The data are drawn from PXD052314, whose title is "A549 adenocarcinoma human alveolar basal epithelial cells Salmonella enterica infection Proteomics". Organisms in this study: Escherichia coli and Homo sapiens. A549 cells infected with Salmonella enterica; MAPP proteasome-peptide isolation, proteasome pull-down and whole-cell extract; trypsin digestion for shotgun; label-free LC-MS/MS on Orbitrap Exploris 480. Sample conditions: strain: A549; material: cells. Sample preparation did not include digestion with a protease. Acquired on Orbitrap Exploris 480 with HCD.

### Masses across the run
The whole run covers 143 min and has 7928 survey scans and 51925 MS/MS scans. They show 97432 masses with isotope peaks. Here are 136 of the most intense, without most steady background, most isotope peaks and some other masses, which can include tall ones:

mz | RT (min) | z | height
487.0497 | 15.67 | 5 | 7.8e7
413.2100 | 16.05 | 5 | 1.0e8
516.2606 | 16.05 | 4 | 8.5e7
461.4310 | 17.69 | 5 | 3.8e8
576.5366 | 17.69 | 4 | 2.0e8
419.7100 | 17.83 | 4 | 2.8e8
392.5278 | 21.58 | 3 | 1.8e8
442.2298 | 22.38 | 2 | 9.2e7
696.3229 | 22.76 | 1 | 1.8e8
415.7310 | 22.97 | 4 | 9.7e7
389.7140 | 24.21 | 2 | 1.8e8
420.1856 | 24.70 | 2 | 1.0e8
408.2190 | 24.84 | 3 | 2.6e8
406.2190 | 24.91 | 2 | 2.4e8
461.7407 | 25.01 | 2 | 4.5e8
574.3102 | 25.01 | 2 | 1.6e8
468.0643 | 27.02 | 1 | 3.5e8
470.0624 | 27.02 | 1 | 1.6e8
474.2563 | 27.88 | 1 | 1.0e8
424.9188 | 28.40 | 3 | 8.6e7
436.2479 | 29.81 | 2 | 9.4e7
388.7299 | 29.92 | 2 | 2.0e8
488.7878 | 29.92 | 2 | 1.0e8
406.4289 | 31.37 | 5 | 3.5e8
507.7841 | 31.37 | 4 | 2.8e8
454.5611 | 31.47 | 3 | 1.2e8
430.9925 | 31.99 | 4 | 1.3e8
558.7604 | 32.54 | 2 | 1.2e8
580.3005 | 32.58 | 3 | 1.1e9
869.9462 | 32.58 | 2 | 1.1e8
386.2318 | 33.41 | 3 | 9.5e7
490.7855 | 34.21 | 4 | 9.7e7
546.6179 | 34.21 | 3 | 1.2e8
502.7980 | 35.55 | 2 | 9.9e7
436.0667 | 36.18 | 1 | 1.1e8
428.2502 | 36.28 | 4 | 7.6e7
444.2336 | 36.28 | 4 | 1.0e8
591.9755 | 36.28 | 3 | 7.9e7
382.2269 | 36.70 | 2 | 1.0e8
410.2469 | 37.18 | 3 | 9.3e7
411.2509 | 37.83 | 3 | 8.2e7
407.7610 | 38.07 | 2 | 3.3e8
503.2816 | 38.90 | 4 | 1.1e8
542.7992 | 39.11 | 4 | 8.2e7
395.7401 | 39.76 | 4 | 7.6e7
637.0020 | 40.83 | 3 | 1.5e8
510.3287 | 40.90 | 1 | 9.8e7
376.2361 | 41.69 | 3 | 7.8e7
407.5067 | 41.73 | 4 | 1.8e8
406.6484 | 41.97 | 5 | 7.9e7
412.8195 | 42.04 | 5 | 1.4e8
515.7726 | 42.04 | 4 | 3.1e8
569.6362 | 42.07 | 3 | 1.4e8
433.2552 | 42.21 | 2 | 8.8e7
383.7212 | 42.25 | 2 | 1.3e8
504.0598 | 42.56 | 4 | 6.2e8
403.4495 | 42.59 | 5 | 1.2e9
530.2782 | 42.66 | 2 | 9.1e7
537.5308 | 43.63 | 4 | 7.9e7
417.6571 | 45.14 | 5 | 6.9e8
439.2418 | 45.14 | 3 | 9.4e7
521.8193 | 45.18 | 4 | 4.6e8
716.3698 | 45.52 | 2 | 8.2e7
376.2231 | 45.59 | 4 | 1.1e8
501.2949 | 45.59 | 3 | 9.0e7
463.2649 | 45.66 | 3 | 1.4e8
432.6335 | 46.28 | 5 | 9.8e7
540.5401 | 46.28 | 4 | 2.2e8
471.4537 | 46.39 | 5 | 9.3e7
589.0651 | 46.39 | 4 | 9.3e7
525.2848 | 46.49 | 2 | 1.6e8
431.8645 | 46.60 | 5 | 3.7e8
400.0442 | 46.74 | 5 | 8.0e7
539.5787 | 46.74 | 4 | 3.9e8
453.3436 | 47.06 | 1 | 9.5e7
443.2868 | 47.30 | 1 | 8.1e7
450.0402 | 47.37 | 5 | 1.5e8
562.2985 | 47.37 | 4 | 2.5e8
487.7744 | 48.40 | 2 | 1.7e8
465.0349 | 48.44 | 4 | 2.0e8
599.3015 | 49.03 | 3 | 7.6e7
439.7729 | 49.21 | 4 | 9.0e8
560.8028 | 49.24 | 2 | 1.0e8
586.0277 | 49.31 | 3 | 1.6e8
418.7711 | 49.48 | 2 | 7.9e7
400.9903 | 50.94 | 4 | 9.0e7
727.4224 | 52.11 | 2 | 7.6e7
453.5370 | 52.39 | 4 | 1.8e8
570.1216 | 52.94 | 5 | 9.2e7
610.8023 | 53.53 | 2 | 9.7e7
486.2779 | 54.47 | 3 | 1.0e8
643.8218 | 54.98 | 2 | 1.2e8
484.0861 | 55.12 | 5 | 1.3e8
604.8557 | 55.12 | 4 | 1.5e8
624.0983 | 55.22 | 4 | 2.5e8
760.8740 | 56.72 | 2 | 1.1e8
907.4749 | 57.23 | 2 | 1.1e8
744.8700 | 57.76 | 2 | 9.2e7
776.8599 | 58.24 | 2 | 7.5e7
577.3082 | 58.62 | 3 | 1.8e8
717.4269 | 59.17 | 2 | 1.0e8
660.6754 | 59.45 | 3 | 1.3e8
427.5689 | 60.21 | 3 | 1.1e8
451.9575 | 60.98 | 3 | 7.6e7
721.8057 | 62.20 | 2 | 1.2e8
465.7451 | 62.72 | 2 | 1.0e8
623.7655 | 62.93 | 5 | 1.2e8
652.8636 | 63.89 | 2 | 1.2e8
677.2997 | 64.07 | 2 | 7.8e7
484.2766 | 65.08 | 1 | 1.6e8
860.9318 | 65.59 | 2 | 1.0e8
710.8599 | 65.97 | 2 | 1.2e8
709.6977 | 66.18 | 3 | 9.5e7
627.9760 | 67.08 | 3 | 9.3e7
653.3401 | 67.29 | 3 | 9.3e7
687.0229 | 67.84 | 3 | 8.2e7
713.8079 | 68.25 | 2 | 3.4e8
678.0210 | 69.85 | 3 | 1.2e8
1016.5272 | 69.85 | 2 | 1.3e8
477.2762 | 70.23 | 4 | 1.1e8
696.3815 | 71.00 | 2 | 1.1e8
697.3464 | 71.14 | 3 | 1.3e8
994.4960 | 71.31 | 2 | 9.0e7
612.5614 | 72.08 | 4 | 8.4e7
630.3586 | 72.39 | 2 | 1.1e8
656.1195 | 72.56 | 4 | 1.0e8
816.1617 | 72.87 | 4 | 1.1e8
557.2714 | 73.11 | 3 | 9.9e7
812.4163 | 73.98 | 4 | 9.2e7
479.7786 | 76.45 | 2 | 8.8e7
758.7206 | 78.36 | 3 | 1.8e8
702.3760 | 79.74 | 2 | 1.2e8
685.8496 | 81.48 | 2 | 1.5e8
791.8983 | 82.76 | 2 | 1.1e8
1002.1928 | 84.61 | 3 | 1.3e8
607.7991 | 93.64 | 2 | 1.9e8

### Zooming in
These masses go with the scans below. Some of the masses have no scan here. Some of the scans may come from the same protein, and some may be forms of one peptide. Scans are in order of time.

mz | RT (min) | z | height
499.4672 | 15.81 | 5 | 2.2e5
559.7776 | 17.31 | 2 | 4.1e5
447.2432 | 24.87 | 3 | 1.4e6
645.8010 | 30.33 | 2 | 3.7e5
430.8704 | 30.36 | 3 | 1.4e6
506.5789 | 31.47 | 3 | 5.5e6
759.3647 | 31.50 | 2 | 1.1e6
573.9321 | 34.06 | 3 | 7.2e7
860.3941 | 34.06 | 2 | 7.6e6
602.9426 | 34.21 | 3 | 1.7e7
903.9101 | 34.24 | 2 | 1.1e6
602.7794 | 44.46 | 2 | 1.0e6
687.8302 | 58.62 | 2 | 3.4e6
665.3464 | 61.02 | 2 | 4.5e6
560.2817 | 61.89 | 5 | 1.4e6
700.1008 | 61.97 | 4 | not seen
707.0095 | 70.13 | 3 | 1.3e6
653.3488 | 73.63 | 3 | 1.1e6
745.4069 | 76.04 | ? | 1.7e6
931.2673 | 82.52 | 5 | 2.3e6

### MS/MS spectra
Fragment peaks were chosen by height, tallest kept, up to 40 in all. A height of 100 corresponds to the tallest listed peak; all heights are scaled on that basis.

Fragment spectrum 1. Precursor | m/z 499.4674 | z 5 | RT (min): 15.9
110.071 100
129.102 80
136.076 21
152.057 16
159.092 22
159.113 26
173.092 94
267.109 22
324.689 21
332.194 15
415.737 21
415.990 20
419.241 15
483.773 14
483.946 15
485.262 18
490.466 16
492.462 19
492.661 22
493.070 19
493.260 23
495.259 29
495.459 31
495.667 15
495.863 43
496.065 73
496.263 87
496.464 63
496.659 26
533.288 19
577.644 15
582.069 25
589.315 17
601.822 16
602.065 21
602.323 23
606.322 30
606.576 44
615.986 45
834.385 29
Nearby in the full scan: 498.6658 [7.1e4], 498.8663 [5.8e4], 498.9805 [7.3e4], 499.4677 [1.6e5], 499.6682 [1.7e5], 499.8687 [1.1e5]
Ranking:
1) RVYNWDVKRRNKDDSTKNKA	0.90
Source protein: Prefoldin subunit 3 (VBP1, P61758)
Fragment matches:
  332.19 y(3)
  324.69 y(6)^2
  419.24 b(3)
  533.29 b(4)
  834.39 b(6)
  577.64 b(13)^3
  615.99 b(14)^3
  495.86 precursor-18^5
  496.07 precursor-17^5
  136.08 Y immonium
  159.09 W immonium
  496.26 precursor-17^5 iso1
  496.46 precursor-17^5 iso2

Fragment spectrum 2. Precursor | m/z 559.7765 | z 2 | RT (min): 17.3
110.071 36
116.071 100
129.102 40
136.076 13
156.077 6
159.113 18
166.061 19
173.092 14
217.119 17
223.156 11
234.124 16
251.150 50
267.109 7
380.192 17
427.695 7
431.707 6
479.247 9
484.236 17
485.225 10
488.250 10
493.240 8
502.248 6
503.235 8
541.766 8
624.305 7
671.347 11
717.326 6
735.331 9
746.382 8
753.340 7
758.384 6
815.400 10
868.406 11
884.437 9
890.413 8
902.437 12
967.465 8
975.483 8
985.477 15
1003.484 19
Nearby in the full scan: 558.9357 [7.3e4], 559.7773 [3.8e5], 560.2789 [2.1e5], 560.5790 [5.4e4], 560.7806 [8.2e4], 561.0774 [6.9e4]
Ranking:
1) LHEKYSGSTP	0.99
Source protein: Proteasome subunit beta type-5 (PSMB5, P28074)
Fragment matches:
  116.07 y(1)
  217.12 y(2)
  868.41 y(8)
  503.24 y(9)^2
  251.15 b(2)
  380.19 b(3)
  671.35 b(5)
  758.38 b(6)
  815.40 b(7)
  902.44 b(8)
  1003.48 b(9)
  502.25 b(9)^2
  985.48 b(9)-18
  493.24 b(9)-18^2
  223.16 a(2)
  267.11 int HE
  110.07 H immonium
  136.08 Y immonium

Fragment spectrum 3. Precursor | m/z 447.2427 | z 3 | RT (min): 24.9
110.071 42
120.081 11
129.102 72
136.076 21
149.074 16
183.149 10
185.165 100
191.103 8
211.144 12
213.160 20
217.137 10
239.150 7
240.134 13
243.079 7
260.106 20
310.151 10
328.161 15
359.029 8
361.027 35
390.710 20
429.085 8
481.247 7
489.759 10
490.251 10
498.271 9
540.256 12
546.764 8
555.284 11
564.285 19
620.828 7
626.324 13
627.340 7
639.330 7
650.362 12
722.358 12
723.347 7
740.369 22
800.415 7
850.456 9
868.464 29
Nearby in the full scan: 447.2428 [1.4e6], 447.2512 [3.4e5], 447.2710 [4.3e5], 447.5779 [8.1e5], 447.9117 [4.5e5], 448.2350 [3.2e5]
Ranking:
1) VIMQKNGAGLHTA	0.99
Source protein: Dynein light chain Tctex-type 1 (DYNLT1, P63172)
Fragment matches:
  191.10 y(2)
  328.16 y(3)
  498.27 y(5)
  626.32 y(7)
  740.37 y(8)
  868.46 y(9)
  564.29 y(11)^2
  620.83 y(12)^2
  213.16 b(2)
  310.15 y(3)-18
  722.36 y(8)-18
  723.35 y(8)-17
  850.46 y(9)-18
  489.76 y(10)-18^2
  490.25 y(10)-17^2
  555.28 y(11)-18^2
  185.17 a(2)
  260.11 int MQ
  110.07 H immonium

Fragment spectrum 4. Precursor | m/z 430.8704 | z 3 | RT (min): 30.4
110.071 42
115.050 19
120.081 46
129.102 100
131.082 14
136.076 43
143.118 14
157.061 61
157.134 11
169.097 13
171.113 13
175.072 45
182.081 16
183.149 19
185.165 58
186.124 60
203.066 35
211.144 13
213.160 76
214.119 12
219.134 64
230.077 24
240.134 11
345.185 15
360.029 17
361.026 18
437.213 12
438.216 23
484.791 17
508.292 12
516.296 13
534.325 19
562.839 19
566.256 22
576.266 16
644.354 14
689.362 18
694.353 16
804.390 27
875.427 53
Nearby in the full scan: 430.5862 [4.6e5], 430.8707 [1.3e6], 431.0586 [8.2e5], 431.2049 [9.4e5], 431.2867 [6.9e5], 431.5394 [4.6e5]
Ranking:
1) SDNVADLHEKY	0.99
Source protein: Proteasome subunit beta type-5 (PSMB5, P28074)
Fragment matches:
  182.08 y(1)
  689.36 y(5)
  345.19 y(5)^2
  804.39 y(6)
  875.43 y(7)
  438.22 y(7)^2
  203.07 b(2)
  175.07 a(2)
  437.21 int ADLH
  508.29 int LHEK
  110.07 H immonium
  136.08 Y immonium

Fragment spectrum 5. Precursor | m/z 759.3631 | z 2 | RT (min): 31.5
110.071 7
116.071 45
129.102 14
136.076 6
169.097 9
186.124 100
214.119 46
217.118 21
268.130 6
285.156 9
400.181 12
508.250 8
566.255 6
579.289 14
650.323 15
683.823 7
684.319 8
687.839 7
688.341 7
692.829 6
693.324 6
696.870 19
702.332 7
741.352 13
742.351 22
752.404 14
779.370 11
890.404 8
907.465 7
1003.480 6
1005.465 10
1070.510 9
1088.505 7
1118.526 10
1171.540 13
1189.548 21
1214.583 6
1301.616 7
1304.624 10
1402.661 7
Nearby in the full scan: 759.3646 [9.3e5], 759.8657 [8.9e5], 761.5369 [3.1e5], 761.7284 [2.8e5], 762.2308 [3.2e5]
Against scan 2, this peptide measures about 399.17 Da heavier. The peaks in common include scan 2's y(1) and y(2). Shifted by that mass: that scan's b(2) to 650.32 (b(6) here), b(3) to 779.37 (b(7) here), b(7) to 1214.58 (b(11) here), b(8) to 1301.62 (b(12) here), b(9) to 1402.66 (b(13) here).
Ranking:
1) NVADLHEKYSGSTP	0.99
Source protein: Proteasome subunit beta type-5 (PSMB5, P28074)
Fragment matches:
  116.07 y(1)
  217.12 y(2)
  1005.47 y(9)
  1304.62 y(12)
  214.12 b(2)
  285.16 b(3)
  400.18 b(4)
  650.32 b(6)
  779.37 b(7)
  907.47 b(8)
  579.29 b(10)^2
  1214.58 b(11)
  1301.62 b(12)
  1402.66 b(13)
  268.13 b(3)-17
  692.83 b(13)-18^2
  693.32 b(13)-17^2
  186.12 a(2)
  110.07 H immonium
  136.08 Y immonium

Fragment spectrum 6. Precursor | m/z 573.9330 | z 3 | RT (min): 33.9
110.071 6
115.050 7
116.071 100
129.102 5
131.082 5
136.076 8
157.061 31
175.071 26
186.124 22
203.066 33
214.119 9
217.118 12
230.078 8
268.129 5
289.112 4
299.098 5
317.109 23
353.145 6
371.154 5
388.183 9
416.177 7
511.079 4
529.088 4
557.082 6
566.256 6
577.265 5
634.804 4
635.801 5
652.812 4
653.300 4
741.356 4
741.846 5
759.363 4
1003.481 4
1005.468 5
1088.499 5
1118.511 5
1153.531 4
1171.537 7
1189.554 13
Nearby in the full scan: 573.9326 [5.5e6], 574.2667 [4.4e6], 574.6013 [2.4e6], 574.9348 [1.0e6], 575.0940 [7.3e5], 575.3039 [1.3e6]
Against scan 5, the neutral mass is about 202.07 Da heavier. Shared peaks include scan 5's y(1), y(2) and y(9). Shifted by that mass: that scan's b(2) to 416.18 (b(4) here).
Ranking:
1) SDNVADLHEKYSGSTP	0.90
Source protein: Proteasome subunit beta type-5 (PSMB5, P28074)
Fragment matches:
  116.07 y(1)
  217.12 y(2)
  1005.47 y(9)
  652.81 y(12)^2
  759.36 y(14)^2
  203.07 b(2)
  317.11 b(3)
  416.18 b(4)
  299.10 b(3)-18
  175.07 a(2)
  289.11 a(3)
  388.18 a(4)
  186.12 int NV-28
  214.12 int NV
  230.08 int DN
  110.07 H immonium
  136.08 Y immonium

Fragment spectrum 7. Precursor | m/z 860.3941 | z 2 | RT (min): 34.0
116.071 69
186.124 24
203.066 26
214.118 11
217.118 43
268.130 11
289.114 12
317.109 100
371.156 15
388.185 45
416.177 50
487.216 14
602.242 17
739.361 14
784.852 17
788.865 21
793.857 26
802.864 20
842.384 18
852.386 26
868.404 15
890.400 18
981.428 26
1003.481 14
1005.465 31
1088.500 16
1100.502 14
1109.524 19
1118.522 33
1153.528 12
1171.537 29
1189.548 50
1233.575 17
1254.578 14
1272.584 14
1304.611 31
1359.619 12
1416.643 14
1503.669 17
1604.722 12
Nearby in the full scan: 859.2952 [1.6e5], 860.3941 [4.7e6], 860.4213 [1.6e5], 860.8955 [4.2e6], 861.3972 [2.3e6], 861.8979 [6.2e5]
The same neutral mass as scan 6, at another charge and at about the same time. The peaks in common include scan 6's b(2), b(3), b(4), y(1), y(2) and y(9).
Ranking:
1) SDNVADLHEKYSGSTP	0.99
Source protein: Proteasome subunit beta type-5 (PSMB5, P28074)
Fragment matches:
  116.07 y(1)
  217.12 y(2)
  739.36 y(7)
  868.40 y(8)
  1005.47 y(9)
  1233.58 y(11)
  1304.61 y(12)
  203.07 b(2)
  317.11 b(3)
  416.18 b(4)
  487.22 b(5)
  602.24 b(6)
  852.39 b(8)
  981.43 b(9)
  1109.52 b(10)
  1272.58 b(11)
  1359.62 b(12)
  1416.64 b(13)
  1503.67 b(14)
  1604.72 b(15)
  802.86 b(15)^2
  1254.58 b(11)-18
  793.86 b(15)-18^2
  289.11 a(3)
  388.19 a(4)
  186.12 int NV-28
  214.12 int NV

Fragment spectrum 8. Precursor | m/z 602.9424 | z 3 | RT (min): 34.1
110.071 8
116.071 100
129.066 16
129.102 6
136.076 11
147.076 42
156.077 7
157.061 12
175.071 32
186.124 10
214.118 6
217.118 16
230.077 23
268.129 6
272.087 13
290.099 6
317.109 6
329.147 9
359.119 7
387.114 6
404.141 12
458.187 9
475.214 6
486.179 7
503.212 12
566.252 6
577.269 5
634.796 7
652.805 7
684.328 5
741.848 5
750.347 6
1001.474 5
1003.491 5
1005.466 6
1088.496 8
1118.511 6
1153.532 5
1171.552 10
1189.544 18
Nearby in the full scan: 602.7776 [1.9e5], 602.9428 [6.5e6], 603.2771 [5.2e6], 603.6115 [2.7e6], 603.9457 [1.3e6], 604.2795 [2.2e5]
Relative to scan 6, the neutral mass is about 87.03 Da heavier. Recurring here: that scan's y(1), y(2), y(9) and y(12)^2. Moved by the same mass: that scan's b(2) to 290.10 (b(3) here), b(3) to 404.14 (b(4) here), b(4) to 503.21 (b(5) here).
Ranking:
1) SSDNVADLHEKYSGSTP	0.90
Source protein: Proteasome subunit beta type-5 (PSMB5, P28074)
Fragment matches:
  116.07 y(1)
  217.12 y(2)
  1005.47 y(9)
  652.81 y(12)^2
  175.07 b(2)
  290.10 b(3)
  404.14 b(4)
  503.21 b(5)
  157.06 b(2)-18
  272.09 b(3)-18
  387.11 b(4)-17
  486.18 b(5)-17
  147.08 a(2)
  475.21 a(5)
  186.12 int NV-28
  214.12 int NV
  230.08 int DN
  317.11 int SDN
  329.15 int DNV
  110.07 H immonium
  136.08 Y immonium

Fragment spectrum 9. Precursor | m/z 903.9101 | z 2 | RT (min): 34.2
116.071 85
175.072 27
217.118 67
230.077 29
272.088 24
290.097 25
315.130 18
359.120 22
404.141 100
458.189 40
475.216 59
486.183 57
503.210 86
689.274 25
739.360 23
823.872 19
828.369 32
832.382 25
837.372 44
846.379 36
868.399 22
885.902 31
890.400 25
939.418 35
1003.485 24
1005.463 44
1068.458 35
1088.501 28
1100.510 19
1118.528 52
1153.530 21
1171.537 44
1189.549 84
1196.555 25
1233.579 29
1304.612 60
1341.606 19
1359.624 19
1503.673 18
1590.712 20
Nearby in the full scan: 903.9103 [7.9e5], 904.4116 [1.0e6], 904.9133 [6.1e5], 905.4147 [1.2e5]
The same neutral mass as scan 8, in a different charge state and at about the same time. Shared peaks include that scan's b(2), b(3), b(4), b(5), y(1), y(2) and y(9).
Ranking:
1) SSDNVADLHEKYSGSTP	0.99
Source protein: Proteasome subunit beta type-5 (PSMB5, P28074)
Fragment matches:
  116.07 y(1)
  217.12 y(2)
  739.36 y(7)
  868.40 y(8)
  1005.46 y(9)
  1233.58 y(11)
  1304.61 y(12)
  175.07 b(2)
  290.10 b(3)
  404.14 b(4)
  503.21 b(5)
  689.27 b(7)
  939.42 b(9)
  1068.46 b(10)
  1196.56 b(11)
  1359.62 b(12)
  1503.67 b(14)
  1590.71 b(15)
  846.38 b(16)^2
  272.09 b(3)-18
  486.18 b(5)-17
  1341.61 b(12)-18
  837.37 b(16)-18^2
  475.22 a(5)
  230.08 int DN

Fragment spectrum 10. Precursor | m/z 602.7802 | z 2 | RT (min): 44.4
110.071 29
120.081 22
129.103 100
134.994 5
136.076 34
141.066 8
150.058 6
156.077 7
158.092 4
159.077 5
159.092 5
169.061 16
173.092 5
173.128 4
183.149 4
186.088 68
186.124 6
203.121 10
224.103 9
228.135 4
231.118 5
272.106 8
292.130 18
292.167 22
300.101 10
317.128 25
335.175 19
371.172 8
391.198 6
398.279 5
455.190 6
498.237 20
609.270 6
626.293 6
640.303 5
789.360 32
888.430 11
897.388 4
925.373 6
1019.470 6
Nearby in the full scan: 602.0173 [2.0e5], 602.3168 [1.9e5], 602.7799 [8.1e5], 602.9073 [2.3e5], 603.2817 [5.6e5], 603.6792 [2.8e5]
Ranking:
1) ANMVYQYKGM	0.99
Source protein: Proteasome subunit beta type-5 (PSMB5, P28074)
Fragment matches:
  150.06 y(1)
  335.18 y(3)
  498.24 y(4)
  626.29 y(5)
  789.36 y(6)
  888.43 y(7)
  1019.47 y(8)
  186.09 b(2)
  317.13 b(3)
  609.27 y(5)-17
  169.06 b(2)-17
  300.10 b(3)-17
  158.09 a(2)
  186.12 int KG
  203.12 int MV-28
  231.12 int MV
  292.13 int YQ
  292.17 int YK
  391.20 int VYQ
  455.19 int YQY
  136.08 Y immonium

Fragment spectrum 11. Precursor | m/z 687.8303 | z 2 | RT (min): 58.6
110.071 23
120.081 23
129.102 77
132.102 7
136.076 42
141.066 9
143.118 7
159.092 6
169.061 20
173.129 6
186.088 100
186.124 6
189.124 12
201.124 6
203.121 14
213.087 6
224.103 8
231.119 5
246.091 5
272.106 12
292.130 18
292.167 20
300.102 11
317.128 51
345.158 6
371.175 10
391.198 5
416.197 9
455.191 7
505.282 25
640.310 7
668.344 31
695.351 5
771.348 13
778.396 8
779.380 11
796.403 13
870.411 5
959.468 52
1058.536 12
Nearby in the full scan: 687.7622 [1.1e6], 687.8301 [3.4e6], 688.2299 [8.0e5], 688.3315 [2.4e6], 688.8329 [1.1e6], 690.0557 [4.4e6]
Relative to scan 10, the neutral mass is about 170.10 Da heavier. Recurring here: scan 10's b(2) and b(3). Shifted by that mass: that scan's y(3) to 505.28 (y(5) here), y(4) to 668.34 (y(6) here), y(5) to 796.40 (y(7) here), y(6) to 959.47 (y(8) here), y(7) to 1058.54 (y(9) here).
Ranking:
1) ANMVYQYKGMGL	0.99
Source protein: Proteasome subunit beta type-5 (PSMB5, P28074)
Fragment matches:
  132.10 y(1)
  189.12 y(2)
  505.28 y(5)
  668.34 y(6)
  796.40 y(7)
  959.47 y(8)
  1058.54 y(9)
  186.09 b(2)
  317.13 b(3)
  416.20 b(4)
  779.38 y(7)-17
  169.06 b(2)-17
  300.10 b(3)-17
  186.12 int KG
  203.12 int MV-28
  231.12 int MV
  246.09 int NM
  292.13 int YQ
  292.17 int YK
  345.16 int NMV
  391.20 int VYQ
  455.19 int YQY
  136.08 Y immonium

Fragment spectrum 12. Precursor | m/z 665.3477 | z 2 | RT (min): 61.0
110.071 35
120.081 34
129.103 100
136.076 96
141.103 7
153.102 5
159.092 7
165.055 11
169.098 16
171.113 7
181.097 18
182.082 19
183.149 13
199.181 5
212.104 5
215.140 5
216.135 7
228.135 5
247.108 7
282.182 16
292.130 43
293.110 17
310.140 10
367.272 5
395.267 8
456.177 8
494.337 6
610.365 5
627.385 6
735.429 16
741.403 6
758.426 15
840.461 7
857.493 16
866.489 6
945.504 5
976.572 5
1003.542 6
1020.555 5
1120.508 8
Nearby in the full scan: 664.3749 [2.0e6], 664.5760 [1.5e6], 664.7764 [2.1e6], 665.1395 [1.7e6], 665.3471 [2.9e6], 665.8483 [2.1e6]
Ranking:
1) SKLLANMVYQY	0.98
Source protein: Proteasome subunit beta type-5 (PSMB5, P28074)
Fragment matches:
  182.08 y(1)
  310.14 y(2)
  216.14 b(2)
  627.39 b(6)
  758.43 b(7)
  857.49 b(8)
  1020.56 b(9)
  292.13 y(2)-18
  293.11 y(2)-17
  456.18 y(3)-17
  741.40 b(7)-17
  840.46 b(8)-17
  136.08 Y immonium

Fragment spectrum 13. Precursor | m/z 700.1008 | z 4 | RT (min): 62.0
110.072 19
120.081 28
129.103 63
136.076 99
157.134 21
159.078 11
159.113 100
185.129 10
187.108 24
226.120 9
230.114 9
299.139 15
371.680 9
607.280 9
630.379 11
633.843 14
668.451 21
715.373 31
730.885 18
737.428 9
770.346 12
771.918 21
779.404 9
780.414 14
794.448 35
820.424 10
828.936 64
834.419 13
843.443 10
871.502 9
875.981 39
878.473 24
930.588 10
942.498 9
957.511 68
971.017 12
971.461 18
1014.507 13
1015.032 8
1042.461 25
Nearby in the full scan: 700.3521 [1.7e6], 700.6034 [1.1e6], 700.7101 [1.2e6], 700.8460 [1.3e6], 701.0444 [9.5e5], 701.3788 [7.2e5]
Ranking:
1) TYRDAYSGGAVNLYHVREDGWIRV	0.90
Source protein: Proteasome subunit beta type-5 (PSMB5, P28074)
Fragment matches:
  630.38 y(5)
  633.84 y(10)^2
  715.37 y(11)^2
  771.92 y(12)^2
  828.94 y(13)^2
  878.47 y(14)^2
  942.50 y(16)^2
  971.02 y(17)^2
  1014.51 y(18)^2
  607.28 b(5)
  770.35 b(6)
  1042.46 b(10)
  820.42 y(13)-17^2
  110.07 H immonium
  136.08 Y immonium

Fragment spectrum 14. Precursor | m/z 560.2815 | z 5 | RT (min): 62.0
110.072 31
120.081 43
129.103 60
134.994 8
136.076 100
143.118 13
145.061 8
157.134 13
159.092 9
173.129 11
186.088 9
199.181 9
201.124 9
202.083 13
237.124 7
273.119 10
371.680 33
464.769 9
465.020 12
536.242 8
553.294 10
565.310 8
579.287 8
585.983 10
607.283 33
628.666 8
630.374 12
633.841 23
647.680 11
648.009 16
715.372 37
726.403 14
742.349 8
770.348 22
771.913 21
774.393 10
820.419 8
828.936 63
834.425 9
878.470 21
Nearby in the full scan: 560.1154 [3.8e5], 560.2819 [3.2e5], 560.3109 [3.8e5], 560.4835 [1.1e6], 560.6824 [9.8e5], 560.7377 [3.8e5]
Same neutral mass as scan 13, in a different charge state and at about the same time. Shared peaks include scan 13's b(5), b(6), y(5), y(10)^2, y(11)^2, y(12)^2, y(13)^2 and y(14)^2.
Ranking:
1) TYRDAYSGGAVNLYHVREDGWIRV	0.99
Source protein: Proteasome subunit beta type-5 (PSMB5, P28074)
Fragment matches:
  630.37 y(5)
  565.31 y(9)^2
  633.84 y(10)^2
  715.37 y(11)^2
  771.91 y(12)^2
  828.94 y(13)^2
  878.47 y(14)^2
  585.98 y(14)^3
  628.67 y(16)^3
  647.68 y(17)^3
  536.24 b(4)
  607.28 b(5)
  770.35 b(6)
  742.35 b(20)^3
  820.42 y(13)-17^2
  237.12 a(2)
  579.29 a(5)
  145.06 int SG
  186.09 int GGA
  202.08 int SGG
  273.12 int SGGA
  110.07 H immonium
  136.08 Y immonium
  159.09 W immonium
  648.01 y(17)^3 iso1

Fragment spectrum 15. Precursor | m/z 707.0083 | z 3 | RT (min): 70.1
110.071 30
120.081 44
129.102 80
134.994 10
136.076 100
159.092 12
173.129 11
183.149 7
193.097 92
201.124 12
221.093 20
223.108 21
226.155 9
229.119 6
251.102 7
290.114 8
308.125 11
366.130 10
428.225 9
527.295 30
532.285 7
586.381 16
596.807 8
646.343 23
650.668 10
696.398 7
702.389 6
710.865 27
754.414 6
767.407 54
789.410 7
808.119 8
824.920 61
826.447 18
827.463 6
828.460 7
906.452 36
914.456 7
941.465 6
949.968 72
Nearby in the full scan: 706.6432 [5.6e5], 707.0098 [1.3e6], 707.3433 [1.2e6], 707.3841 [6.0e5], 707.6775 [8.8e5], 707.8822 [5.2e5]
Ranking:
1) GYSYDLEVEQAYDLARRA	0.99
Source protein: Proteasome subunit beta type-5 (PSMB5, P28074)
Fragment matches:
  586.38 y(5)
  532.29 y(9)^2
  596.81 y(10)^2
  646.34 y(11)^2
  710.87 y(12)^2
  767.41 y(13)^2
  824.92 y(14)^2
  906.45 y(15)^2
  949.97 y(16)^2
  221.09 b(2)
  308.13 b(3)
  290.11 b(3)-18
  193.10 a(2)
  201.12 int DL-28
  223.11 int YS-28
  229.12 int DL
  251.10 int YS
  366.13 int SYD
  136.08 Y immonium

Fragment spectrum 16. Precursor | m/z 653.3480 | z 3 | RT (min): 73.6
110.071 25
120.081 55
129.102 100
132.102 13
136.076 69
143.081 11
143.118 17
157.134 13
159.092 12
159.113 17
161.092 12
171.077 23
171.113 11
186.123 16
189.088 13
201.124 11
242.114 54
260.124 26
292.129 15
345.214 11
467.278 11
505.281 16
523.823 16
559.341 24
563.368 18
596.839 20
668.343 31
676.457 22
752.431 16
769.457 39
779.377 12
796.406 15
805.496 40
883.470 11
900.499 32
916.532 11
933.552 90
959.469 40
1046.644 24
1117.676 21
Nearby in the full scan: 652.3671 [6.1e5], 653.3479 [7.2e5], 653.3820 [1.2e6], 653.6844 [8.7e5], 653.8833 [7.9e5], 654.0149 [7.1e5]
Relative to scan 11, this peptide measures about 583.38 Da heavier. Recurring here: scan 11's y(1), y(5), y(6), y(7) and y(8). Shifted by that mass: that scan's b(2) to 769.46 (b(8) here), b(3) to 900.50 (b(9) here).
Ranking:
1) AASKLLANMVYQYKGMGL	0.90
Source protein: Proteasome subunit beta type-5 (PSMB5, P28074)
Fragment matches:
  132.10 y(1)
  505.28 y(5)
  668.34 y(6)
  796.41 y(7)
  959.47 y(8)
  143.08 b(2)
  769.46 b(8)
  900.50 b(9)
  171.11 y(2)-18
  779.38 y(7)-17
  752.43 b(8)-17
  883.47 b(9)-17
  136.08 Y immonium
Probably co-isolated: STAIQELFKRI, 2+, precursor 653.38. Ions: b(2) 189.09, b(3) 260.12, y(4) 563.37, y(6) 805.50, y(7) 933.55, y(8) 1046.64, y(9) 1117.68

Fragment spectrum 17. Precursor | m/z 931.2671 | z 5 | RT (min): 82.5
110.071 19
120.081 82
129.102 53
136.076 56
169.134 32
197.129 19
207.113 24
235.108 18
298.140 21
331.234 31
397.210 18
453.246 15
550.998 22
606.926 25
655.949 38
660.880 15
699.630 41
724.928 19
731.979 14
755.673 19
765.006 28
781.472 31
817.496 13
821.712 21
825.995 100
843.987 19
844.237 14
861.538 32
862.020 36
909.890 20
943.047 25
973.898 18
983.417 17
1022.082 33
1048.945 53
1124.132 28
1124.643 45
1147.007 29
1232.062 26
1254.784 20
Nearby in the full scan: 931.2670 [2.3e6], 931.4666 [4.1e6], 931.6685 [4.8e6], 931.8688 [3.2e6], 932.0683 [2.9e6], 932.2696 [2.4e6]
Ranking: no confident match

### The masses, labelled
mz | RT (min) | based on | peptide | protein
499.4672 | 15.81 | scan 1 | RVYNWDVKRRNKDDSTKNKA | VBP1
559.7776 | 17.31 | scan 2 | LHEKYSGSTP | PSMB5
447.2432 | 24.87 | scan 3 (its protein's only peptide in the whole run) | VIMQKNGAGLHTA | DYNLT1 (rests on one peptide)
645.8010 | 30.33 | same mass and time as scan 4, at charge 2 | SDNVADLHEKY | PSMB5
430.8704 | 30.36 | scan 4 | SDNVADLHEKY | PSMB5
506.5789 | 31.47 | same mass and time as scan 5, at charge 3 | NVADLHEKYSGSTP | PSMB5
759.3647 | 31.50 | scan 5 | NVADLHEKYSGSTP | PSMB5
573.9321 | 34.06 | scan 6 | SDNVADLHEKYSGSTP | PSMB5
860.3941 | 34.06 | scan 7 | SDNVADLHEKYSGSTP | PSMB5
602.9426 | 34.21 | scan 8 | SSDNVADLHEKYSGSTP | PSMB5
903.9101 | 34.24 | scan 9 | SSDNVADLHEKYSGSTP | PSMB5
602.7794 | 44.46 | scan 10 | ANMVYQYKGM | PSMB5
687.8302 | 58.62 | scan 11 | ANMVYQYKGMGL | PSMB5
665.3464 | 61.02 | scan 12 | SKLLANMVYQY | PSMB5
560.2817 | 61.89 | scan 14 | TYRDAYSGGAVNLYHVREDGWIRV | PSMB5
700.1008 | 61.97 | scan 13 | TYRDAYSGGAVNLYHVREDGWIRV | PSMB5
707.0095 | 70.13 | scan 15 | GYSYDLEVEQAYDLARRA | PSMB5
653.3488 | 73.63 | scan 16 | AASKLLANMVYQYKGMGL | PSMB5
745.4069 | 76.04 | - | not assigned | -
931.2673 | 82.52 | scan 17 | not assigned | -

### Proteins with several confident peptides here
- Scans 2, 4, 5, 6, 7, 8, 9, 10, 11, 12, 13, 14, 15 and 16: 11 peptides of Proteasome subunit beta type-5 (PSMB5, P28074). These scans cover residues 137-154, 201-218 and 223-263 of its 263 residues.